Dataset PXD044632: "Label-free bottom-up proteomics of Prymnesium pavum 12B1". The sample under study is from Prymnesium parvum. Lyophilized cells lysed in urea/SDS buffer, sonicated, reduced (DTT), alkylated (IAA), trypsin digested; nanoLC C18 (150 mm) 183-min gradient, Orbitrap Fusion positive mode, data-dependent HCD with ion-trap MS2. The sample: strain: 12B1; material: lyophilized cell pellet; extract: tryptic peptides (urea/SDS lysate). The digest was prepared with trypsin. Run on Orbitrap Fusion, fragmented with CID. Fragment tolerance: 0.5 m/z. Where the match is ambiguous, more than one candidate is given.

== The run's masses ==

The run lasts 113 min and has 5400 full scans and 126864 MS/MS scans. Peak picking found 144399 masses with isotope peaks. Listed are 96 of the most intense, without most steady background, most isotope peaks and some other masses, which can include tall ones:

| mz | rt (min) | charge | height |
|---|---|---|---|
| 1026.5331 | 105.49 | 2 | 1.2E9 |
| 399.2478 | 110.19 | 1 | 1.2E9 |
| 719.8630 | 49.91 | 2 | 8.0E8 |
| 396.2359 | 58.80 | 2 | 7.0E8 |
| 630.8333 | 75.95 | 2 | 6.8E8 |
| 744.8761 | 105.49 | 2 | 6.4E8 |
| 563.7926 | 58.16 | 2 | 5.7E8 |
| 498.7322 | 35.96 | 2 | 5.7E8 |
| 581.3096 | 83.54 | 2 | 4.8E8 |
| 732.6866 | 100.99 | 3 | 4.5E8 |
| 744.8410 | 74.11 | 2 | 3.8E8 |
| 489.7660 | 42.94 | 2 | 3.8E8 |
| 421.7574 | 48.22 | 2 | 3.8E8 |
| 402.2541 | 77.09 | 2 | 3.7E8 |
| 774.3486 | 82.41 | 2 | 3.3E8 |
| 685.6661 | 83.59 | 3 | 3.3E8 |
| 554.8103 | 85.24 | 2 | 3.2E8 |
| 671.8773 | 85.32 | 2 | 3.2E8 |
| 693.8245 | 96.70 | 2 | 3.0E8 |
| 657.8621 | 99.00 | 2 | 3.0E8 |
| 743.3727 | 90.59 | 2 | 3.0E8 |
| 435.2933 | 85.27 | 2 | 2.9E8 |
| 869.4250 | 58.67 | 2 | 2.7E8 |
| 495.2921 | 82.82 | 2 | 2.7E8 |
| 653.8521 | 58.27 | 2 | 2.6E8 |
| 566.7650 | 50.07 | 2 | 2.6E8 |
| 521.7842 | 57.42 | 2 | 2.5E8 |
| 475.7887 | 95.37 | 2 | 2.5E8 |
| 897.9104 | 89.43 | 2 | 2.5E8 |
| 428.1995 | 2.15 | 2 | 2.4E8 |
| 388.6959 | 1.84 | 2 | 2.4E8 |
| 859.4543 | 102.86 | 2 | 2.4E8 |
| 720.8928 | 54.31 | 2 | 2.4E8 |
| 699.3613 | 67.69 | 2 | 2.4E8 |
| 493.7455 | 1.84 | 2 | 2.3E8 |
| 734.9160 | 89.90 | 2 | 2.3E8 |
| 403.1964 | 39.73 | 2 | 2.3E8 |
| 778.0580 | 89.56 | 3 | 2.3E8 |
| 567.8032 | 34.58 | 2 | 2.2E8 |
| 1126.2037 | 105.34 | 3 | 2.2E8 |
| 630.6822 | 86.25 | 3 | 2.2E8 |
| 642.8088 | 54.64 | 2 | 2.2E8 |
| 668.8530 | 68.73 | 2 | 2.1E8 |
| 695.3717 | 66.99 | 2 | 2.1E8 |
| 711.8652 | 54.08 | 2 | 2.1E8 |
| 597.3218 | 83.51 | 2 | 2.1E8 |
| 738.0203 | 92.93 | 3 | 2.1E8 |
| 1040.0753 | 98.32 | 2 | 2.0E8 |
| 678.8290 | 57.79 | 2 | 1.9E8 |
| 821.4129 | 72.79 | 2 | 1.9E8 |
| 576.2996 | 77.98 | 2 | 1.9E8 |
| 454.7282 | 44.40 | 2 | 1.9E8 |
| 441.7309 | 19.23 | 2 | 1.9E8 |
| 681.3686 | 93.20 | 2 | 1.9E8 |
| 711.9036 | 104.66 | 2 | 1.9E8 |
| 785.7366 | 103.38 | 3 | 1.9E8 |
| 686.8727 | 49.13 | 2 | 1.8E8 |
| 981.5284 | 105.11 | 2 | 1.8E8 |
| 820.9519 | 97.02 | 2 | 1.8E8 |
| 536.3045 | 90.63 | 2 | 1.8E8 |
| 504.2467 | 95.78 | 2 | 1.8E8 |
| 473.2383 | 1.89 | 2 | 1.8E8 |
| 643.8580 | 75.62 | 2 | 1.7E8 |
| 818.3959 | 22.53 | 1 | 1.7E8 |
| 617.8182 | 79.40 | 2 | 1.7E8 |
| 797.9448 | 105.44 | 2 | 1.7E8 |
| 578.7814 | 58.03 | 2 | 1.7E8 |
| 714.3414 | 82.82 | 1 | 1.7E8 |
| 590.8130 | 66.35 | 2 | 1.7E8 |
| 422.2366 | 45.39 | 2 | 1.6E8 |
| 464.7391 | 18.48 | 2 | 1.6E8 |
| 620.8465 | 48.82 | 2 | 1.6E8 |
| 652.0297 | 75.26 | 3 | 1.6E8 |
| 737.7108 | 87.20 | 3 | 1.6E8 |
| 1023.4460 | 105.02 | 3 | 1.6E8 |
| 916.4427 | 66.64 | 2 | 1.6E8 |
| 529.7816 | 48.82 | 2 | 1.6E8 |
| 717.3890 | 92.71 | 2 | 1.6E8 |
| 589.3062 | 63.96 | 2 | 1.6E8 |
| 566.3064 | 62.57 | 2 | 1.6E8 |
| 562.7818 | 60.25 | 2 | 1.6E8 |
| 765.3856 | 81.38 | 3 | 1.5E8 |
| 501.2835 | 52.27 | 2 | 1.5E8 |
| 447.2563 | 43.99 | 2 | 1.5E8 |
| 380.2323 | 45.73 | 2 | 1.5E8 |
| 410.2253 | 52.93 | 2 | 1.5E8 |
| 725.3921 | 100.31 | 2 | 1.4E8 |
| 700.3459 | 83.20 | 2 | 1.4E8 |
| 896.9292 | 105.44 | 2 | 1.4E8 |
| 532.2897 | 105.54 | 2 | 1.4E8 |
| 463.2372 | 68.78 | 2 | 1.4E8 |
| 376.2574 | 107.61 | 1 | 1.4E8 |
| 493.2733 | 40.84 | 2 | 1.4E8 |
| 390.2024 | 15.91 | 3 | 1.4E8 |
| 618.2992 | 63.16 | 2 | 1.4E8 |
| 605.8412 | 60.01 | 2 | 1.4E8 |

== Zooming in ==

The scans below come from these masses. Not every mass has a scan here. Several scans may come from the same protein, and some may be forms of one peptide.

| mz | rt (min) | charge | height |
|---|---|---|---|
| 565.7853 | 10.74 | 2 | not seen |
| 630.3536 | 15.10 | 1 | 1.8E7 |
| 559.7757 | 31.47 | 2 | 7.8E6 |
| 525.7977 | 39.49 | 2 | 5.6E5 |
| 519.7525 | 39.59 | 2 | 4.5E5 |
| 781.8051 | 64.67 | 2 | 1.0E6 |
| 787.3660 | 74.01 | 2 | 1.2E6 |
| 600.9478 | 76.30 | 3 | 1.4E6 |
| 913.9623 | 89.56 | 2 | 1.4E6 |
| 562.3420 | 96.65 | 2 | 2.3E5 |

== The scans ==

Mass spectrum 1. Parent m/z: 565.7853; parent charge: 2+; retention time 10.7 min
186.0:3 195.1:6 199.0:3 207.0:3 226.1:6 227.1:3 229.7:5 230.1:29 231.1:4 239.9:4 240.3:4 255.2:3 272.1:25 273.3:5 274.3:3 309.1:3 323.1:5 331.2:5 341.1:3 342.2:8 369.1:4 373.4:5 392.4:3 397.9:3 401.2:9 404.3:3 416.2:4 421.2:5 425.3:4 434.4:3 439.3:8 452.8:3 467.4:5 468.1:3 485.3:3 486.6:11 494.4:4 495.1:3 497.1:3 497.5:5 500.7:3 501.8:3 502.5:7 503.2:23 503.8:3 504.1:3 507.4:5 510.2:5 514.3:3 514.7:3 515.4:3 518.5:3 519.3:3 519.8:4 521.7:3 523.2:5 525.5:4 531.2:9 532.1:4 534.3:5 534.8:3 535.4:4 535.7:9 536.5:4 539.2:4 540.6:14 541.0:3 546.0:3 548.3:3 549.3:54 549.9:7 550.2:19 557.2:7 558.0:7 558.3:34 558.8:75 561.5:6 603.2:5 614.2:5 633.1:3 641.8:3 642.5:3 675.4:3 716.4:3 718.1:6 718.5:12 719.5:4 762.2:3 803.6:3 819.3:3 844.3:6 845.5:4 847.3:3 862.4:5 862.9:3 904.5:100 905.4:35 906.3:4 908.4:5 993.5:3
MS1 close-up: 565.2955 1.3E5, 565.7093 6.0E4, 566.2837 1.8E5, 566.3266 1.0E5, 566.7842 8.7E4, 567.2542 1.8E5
Identified fragments: none
Candidate: unassigned

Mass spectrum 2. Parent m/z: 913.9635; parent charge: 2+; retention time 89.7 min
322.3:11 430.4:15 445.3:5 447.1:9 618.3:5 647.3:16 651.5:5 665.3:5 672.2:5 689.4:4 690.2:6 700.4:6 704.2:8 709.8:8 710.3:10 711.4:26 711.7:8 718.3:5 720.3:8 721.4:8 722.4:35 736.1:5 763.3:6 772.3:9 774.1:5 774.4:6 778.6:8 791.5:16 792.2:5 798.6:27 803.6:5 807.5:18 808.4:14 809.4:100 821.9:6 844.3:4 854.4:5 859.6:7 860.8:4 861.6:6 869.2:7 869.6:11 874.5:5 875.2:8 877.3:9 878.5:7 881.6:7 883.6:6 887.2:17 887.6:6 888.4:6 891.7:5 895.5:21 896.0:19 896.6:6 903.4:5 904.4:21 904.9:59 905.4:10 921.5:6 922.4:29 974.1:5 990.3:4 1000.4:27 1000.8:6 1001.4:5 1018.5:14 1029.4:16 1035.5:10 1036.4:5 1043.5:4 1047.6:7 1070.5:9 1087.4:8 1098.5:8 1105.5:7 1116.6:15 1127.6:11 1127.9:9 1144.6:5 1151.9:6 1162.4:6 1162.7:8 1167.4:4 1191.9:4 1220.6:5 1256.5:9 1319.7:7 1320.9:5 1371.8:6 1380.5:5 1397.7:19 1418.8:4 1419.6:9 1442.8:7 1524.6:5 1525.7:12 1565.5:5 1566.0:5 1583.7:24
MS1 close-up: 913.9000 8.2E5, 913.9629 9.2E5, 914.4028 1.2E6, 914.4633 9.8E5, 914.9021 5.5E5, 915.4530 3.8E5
Identified fragments:
430.4 y3 +WPK
711.4 y6 +PLA
798.6 y7 +S
1070.5 y10 +SNA
1127.6 y11 +G
1256.5 y12 +E
1371.8 y13 +D
1442.8 y14 +A
821.9 y16²⁺ +VT
700.4 b7
844.3 b9 +GS
1029.4 b11 +NA
1116.6 b12 +S
1397.7 b15 +PLA
1583.7 b16 +W
1525.7 y15-H2O
1098.5 b12-H2O
869.6 y8 or y17-H2O²⁺
904.9 prec-H2O²⁺
Candidate: ALVTADEGSNASPLAWPK
How sure: very strong
Other candidates: none in contention
Source protein: Uncharacterized protein (AB1Y20_009978, A0AB34K7L1)

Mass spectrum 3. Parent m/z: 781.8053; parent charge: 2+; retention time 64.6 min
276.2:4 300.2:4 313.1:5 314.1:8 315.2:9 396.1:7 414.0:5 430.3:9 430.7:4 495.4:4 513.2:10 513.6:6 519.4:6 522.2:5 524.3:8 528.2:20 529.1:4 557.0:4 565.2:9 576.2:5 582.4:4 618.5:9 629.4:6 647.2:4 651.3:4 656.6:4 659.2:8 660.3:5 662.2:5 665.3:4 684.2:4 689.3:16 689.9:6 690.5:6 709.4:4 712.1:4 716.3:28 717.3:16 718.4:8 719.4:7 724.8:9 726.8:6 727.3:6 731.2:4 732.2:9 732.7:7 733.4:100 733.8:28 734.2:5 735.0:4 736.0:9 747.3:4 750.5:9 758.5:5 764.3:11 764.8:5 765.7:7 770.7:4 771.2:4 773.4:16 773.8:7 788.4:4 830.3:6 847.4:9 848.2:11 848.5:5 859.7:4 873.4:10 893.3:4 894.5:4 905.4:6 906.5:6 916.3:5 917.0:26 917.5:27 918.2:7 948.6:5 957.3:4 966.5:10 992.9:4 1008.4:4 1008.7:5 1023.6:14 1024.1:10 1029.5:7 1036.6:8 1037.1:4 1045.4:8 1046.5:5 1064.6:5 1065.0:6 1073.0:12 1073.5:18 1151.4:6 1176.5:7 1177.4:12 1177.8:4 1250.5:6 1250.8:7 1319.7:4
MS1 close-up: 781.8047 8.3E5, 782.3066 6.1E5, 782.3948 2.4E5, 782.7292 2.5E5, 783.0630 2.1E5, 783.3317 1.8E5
Identified fragments: none
Candidate: none found

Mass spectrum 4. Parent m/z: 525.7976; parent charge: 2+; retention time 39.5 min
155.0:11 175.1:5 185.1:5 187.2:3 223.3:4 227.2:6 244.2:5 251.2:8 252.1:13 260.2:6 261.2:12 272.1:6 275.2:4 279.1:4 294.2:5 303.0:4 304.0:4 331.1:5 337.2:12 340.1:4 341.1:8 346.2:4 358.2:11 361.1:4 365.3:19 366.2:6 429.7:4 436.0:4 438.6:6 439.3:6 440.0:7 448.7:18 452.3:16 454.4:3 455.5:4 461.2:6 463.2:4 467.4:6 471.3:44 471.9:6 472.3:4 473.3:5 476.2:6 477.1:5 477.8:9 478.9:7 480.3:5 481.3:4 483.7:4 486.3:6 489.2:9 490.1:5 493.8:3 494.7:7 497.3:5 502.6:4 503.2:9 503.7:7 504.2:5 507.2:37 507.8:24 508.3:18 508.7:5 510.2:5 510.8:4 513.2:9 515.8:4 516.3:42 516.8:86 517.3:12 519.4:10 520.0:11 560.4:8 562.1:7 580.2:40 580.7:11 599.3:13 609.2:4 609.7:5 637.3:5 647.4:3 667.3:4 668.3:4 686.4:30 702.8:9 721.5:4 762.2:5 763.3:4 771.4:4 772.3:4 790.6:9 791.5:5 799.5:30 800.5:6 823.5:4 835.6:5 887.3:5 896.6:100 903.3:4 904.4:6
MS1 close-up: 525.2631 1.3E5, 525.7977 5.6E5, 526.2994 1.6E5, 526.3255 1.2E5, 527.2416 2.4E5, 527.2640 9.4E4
Identified fragments:
261.2 y2 +NK
471.3 y4 +PL
599.3 y5 +Q
686.4 y6 +S
799.5 y7 +L
896.6 y8 +P
448.7 y8²⁺
155.0 b2 +GP
252.1 b3 +P
365.3 b4 +L
452.3 b5 +S
580.2 b6 +Q
790.6 b8 +PL
904.4 b9 +N
244.2 y2-NH3
337.2 a4
516.8 prec-H2O²⁺
366.2 b4 isotope
791.5 b8 isotope
800.5 y7 isotope
Candidate: GPPLSQPLNK
How sure: very strong
Other candidates: none in contention
Source protein: Uncharacterized protein (AB1Y20_009978, A0AB34K7L1)

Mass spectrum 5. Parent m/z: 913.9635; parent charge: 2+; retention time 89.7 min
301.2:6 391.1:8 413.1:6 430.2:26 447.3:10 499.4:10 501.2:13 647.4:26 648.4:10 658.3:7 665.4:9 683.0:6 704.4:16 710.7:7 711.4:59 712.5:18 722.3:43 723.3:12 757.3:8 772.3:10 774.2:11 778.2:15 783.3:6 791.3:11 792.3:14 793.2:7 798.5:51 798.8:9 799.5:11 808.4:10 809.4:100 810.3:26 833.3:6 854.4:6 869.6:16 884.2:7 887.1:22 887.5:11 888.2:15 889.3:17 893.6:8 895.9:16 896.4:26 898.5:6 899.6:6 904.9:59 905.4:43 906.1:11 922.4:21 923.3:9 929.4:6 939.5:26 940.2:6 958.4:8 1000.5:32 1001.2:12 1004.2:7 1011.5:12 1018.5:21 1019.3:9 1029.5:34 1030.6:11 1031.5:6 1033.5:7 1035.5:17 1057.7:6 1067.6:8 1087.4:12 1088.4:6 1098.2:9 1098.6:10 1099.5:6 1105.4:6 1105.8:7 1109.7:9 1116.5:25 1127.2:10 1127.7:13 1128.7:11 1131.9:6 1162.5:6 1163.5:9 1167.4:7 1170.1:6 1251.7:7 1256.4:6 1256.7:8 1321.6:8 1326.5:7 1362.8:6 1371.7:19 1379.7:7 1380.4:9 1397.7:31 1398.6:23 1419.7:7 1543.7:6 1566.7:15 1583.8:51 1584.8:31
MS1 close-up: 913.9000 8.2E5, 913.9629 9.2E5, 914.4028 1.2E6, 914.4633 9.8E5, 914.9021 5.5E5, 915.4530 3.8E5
The same precursor as scan 2 and at about the same time. Shared peaks include scan 2's b15, b16, y3, y6, y7, y11, y12 and y13.
Identified fragments:
430.2 y3 +WPK
501.2 y4 +A
711.4 y6 +PL
798.5 y7 +S
869.6 y8 +A
1127.7 y11 +GSN
1256.7 y12 +E
1371.7 y13 +D
722.3 y14²⁺ +A
1543.7 y15 +T
772.3 y15²⁺
757.3 b8
958.4 b10 +SN
1029.5 b11 +A
1116.5 b12 +S
1326.5 b14 +PL
1397.7 b15 +A
1583.8 b16 +W
1011.5 b11-H2O
1098.6 b12-H2O
1379.7 b15-H2O
1566.7 b16-NH3
904.9 prec-H2O²⁺
712.5 y6 isotope
1030.6 b11 isotope
1128.7 y11 isotope
1398.6 b15 isotope
1584.8 b16 isotope
Candidate: ALVTADEGSNASPLAWPK
How sure: very strong
Other candidates: none in contention
Source protein: Uncharacterized protein (AB1Y20_009978, A0AB34K7L1)

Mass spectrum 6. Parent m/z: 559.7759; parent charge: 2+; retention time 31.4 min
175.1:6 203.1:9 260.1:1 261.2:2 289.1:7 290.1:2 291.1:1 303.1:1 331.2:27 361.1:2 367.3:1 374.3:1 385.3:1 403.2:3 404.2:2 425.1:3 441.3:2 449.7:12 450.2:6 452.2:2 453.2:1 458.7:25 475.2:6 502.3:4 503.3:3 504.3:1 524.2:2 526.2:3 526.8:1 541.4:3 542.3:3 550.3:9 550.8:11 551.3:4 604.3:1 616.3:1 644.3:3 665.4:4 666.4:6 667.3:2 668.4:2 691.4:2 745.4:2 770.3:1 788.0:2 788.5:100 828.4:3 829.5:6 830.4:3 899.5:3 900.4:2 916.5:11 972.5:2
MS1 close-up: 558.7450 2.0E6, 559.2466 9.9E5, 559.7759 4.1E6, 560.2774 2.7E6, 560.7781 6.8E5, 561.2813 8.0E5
Identified fragments:
261.2 y2 +NK
374.3 y3 +L
475.2 y4 +T
788.5 y7 +PSE
916.5 y8 +Q
458.7 y8²⁺
524.2 y9²⁺ +M
203.1 b2 +AM
331.2 b3 +Q
644.3 b6 +PSE
972.5 b9 +TLN
899.5 y8-NH3
449.7 y8-H2O²⁺
175.1 a2
550.8 prec-H2O²⁺
900.4 y8-NH3 isotope
Candidate: AMQPSETLNK
How sure: very strong
Other candidates: none in contention
Source protein: Isocitrate dehydrogenase (NADP(+)) (AB1Y20_004663, A0AB34IZW7)

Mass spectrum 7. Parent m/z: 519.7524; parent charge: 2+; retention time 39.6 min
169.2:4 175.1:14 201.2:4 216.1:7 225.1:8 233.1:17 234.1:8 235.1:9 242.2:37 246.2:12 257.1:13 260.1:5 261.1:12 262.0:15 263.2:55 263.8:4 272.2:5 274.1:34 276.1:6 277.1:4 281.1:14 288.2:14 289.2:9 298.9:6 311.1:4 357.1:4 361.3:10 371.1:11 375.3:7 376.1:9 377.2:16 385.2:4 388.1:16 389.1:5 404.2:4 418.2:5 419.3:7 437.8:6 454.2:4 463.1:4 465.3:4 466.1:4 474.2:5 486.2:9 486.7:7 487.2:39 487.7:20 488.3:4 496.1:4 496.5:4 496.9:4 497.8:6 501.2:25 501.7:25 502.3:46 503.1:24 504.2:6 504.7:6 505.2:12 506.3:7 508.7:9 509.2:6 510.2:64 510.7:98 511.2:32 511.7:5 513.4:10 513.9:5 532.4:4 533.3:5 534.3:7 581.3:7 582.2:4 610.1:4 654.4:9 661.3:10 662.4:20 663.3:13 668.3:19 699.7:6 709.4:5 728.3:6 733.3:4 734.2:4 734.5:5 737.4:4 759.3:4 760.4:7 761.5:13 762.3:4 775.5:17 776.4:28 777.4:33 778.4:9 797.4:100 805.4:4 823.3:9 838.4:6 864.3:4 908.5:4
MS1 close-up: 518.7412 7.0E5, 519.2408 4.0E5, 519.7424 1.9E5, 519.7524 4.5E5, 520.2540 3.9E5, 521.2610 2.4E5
Identified fragments:
175.1 y1 +R
246.2 y2 +A
377.2 y3 +M
505.2 y4 +Q
668.3 y5 +Y
797.4 y6 +E
242.2 b2 +LQ
371.1 b3 +E
534.3 b4 +Y
662.4 b5 +Q
225.1 b2-NH3
776.4 b6-NH3
510.7 prec-H2O²⁺
Candidate: LQEYQMAR
How sure: very strong
Other candidates: none in contention
Source protein: Uncharacterized protein (AB1Y20_017460, A0AB34JP31)

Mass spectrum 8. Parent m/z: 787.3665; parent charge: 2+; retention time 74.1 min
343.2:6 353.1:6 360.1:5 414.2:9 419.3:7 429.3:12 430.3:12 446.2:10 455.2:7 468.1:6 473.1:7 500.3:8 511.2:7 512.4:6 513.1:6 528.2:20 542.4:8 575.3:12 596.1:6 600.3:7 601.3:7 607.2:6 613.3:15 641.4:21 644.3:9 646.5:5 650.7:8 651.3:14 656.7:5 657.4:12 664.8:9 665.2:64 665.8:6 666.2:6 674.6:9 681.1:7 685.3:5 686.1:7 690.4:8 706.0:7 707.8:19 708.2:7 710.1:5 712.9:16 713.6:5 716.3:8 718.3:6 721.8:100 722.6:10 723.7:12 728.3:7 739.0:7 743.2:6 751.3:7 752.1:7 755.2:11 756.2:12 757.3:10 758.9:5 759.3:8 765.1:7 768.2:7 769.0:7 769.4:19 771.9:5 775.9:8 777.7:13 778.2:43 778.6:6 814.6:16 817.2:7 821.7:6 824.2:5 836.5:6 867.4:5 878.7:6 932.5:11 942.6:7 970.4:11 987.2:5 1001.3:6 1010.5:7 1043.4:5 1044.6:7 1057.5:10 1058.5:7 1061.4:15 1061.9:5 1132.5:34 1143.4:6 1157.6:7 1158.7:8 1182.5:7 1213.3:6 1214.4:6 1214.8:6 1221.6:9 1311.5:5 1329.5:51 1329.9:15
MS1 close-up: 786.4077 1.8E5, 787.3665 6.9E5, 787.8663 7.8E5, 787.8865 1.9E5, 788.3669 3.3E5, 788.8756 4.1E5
Identified fragments:
932.5 y8
1061.4 y9 +E
1132.5 y10 +A
716.3 y13²⁺ +EGI
513.1 b6
814.6 b9 +EDG
970.4 b10 +R
1329.5 b13 +DDE
665.2 b13²⁺
721.8 b14²⁺ +I
1043.4 y9-H2O
1182.5 b12-H2O
1311.5 b13-H2O
414.2 a5
778.2 prec-H2O²⁺
Candidate: AAEGIAEDGRDDEII
How sure: very strong
Other candidates: none in contention
Source protein: Uncharacterized protein (AB1Y20_017460, A0AB34JP31)

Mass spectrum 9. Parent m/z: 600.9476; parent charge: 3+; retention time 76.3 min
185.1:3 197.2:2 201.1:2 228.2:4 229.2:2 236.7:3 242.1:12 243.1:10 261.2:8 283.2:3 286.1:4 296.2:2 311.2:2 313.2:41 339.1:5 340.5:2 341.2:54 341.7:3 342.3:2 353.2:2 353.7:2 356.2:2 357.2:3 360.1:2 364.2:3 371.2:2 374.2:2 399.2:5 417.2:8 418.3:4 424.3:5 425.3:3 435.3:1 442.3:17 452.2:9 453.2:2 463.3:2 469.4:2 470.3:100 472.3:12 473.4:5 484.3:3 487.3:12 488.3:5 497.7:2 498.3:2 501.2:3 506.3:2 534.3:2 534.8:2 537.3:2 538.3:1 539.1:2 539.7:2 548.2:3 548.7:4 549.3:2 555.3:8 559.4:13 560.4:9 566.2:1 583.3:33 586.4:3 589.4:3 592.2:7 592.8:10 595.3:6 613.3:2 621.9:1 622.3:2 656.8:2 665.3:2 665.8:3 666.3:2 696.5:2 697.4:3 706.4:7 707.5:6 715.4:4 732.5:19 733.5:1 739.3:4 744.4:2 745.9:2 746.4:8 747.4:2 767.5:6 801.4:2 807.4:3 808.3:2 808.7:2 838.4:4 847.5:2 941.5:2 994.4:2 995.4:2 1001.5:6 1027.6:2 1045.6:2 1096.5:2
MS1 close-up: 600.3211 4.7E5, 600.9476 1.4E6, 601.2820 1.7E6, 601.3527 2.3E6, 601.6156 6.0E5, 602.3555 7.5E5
Identified fragments:
472.3 y4
559.4 y5 +S
706.4 y6 +F
807.4 y7 +T
357.2 y3-H2O
283.2 a2
452.2 y8-H2O²⁺ or y8-NH3²⁺
473.4 y4 isotope
808.3 y7 isotope
Candidate: YFC(+57.02)GHTDITFSPTVR
How sure: strong
Other candidates: none in contention
Source protein: Uncharacterized protein (AB1Y20_019716, A0AB34JVQ6)

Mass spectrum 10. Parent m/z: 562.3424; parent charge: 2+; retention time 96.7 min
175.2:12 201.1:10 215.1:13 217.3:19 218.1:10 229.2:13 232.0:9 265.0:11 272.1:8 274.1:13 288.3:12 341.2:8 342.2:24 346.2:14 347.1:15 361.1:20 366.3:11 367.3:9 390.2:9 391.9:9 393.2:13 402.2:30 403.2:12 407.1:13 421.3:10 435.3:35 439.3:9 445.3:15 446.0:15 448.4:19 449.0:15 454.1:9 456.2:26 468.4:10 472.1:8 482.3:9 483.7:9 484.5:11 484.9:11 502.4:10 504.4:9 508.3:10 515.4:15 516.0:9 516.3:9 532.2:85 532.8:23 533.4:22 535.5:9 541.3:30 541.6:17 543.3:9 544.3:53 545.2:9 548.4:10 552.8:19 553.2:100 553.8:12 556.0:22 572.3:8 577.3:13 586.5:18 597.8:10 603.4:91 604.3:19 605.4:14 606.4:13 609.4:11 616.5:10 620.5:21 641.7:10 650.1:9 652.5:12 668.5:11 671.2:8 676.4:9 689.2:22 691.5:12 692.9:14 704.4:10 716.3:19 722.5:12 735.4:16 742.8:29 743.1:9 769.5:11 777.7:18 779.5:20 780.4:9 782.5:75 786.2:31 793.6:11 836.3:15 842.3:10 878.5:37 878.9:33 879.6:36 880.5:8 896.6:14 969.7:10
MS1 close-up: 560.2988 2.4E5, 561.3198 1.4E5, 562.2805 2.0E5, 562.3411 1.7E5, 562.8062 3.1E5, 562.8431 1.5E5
Identified fragments:
175.2 y1 +R
232.0 y2 +G
402.2 y4 +AV
515.4 y5 +L
586.5 y6 +A
782.5 y8 +PV
229.2 b2 +LD
342.2 b3 +L
439.3 b4 +P
609.4 b6 +VA
722.5 b7 +L
793.6 b8 +A
421.3 b4-H2O
704.4 b7-H2O
201.1 a2
553.2 prec-H2O²⁺
Candidate: LDLPVALAVGR
How sure: very strong
Other candidates: none in contention
Source protein: Uncharacterized protein (AB1Y20_002000, A0AB34J9X8)

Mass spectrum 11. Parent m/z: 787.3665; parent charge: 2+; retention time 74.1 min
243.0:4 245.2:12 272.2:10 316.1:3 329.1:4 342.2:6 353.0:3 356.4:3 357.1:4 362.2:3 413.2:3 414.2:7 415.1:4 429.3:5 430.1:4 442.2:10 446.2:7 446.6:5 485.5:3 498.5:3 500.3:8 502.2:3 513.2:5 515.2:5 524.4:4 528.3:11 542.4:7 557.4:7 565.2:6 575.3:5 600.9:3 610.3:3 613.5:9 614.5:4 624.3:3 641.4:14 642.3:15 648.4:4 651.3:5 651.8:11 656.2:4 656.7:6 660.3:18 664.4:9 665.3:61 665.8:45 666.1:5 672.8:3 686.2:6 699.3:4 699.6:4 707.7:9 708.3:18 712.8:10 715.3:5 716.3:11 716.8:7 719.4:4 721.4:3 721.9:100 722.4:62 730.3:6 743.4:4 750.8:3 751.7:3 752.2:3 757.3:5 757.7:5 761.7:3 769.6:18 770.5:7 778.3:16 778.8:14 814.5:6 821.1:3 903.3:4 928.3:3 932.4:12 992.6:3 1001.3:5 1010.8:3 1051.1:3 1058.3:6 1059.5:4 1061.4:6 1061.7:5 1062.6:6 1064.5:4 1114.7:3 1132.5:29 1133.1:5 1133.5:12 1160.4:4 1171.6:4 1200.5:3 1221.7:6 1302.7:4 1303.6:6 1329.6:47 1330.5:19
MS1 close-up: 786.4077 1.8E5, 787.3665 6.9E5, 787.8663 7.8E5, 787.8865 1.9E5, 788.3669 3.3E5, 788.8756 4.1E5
The same precursor as scan 8 and at about the same time. The peaks in common include scan 8's b9, b13, b13²⁺, b14²⁺, y8, y9, y10 and y13²⁺.
Identified fragments:
245.2 y2 +II
932.4 y8
1061.4 y9 +E
1132.5 y10 +A
651.8 y12²⁺ +GI
716.3 y13²⁺ +E
272.2 b3 +AAE
329.1 b4 +G
442.2 b5 +I
513.2 b6 +A
642.3 b7 +E
757.3 b8 +D
814.5 b9 +G
1200.5 b12 +RDD
1329.6 b13 +E
665.3 b13²⁺
721.9 b14²⁺ +I
743.4 y6-NH3
624.3 b7-H2O
414.2 a5
778.3 prec-H2O²⁺
1330.5 b13 isotope
Candidate: AAEGIAEDGRDDEII
How sure: very strong
Other candidates: none in contention
Source protein: Uncharacterized protein (AB1Y20_017460, A0AB34JP31)

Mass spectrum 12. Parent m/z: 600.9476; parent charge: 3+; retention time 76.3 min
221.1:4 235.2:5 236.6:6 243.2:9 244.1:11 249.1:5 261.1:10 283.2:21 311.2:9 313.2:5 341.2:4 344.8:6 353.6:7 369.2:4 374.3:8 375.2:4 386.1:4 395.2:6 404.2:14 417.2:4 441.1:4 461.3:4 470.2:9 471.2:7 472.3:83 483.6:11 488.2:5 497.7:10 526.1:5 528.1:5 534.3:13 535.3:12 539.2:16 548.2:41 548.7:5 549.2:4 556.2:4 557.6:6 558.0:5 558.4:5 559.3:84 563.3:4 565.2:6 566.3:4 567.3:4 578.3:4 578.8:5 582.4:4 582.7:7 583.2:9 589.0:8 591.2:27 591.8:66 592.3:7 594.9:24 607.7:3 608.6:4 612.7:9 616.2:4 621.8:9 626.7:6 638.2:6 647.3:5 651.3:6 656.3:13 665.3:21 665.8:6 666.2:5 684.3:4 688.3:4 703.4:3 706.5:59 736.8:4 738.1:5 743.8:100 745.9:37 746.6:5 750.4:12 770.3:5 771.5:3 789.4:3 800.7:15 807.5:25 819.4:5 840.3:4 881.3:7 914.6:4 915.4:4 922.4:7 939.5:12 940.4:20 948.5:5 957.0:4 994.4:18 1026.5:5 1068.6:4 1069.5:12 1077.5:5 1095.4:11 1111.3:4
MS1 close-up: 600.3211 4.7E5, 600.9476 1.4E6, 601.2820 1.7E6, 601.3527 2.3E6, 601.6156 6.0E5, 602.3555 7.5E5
The same precursor as scan 9 and at about the same time. The peaks in common include that scan's y4, y5, y6 and y7.
Identified fragments:
472.3 y4
559.3 y5 +S
706.5 y6 +F
807.5 y7 +T
404.2 y7²⁺
745.9 y13²⁺
819.4 y14²⁺ +F
311.2 b2 +YF
528.1 b4 +C(+57.02)G
881.3 b7 +HTD
441.1 b7²⁺
994.4 b8 +I
1095.4 b9 +T
548.2 b9²⁺
621.8 b10²⁺ +F
647.3 b5-H2O
539.2 b9-H2O²⁺
612.7 b10-H2O²⁺
656.3 b11-H2O²⁺
283.2 a2
497.7 b8²⁺ or y13³⁺
665.3 b5 or b11²⁺
Candidate: YFC(+57.02)GHTDITFSPTVR
How sure: very strong
Other candidates: none in contention
Source protein: Uncharacterized protein (AB1Y20_019716, A0AB34JVQ6)

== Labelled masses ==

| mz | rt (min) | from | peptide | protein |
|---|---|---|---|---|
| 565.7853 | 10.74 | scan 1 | unassigned | - |
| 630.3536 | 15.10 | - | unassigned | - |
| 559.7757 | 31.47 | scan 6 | AMQPSETLNK | Isocitrate dehydrogenase (NADP(+)) (A0AB34IZW7) |
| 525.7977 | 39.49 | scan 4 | GPPLSQPLNK | Uncharacterized protein (A0AB34K7L1) |
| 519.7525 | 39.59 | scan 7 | LQEYQMAR | Uncharacterized protein (A0AB34JP31) |
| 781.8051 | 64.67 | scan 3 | unassigned | - |
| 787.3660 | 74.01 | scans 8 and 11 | AAEGIAEDGRDDEII | Uncharacterized protein (A0AB34JP31) |
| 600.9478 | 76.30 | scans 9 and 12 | YFC(+57.02)GHTDITFSPTVR | Uncharacterized protein (A0AB34JVQ6) |
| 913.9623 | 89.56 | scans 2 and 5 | ALVTADEGSNASPLAWPK | Uncharacterized protein (A0AB34K7L1) |
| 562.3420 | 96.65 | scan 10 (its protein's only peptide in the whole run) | LDLPVALAVGR | Uncharacterized protein (A0AB34J9X8) (rests on one peptide) |

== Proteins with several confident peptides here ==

- Scans 2, 4 and 5: 2 peptides of Uncharacterized protein (AB1Y20_009978, A0AB34K7L1). These scans cover residues 143-160 and 265-274 of its 814 residues.
- Scans 7, 8 and 11: 2 peptides of Uncharacterized protein (AB1Y20_017460, A0AB34JP31). These scans cover residues 613-620 and 1191-1205 of its 1205 residues.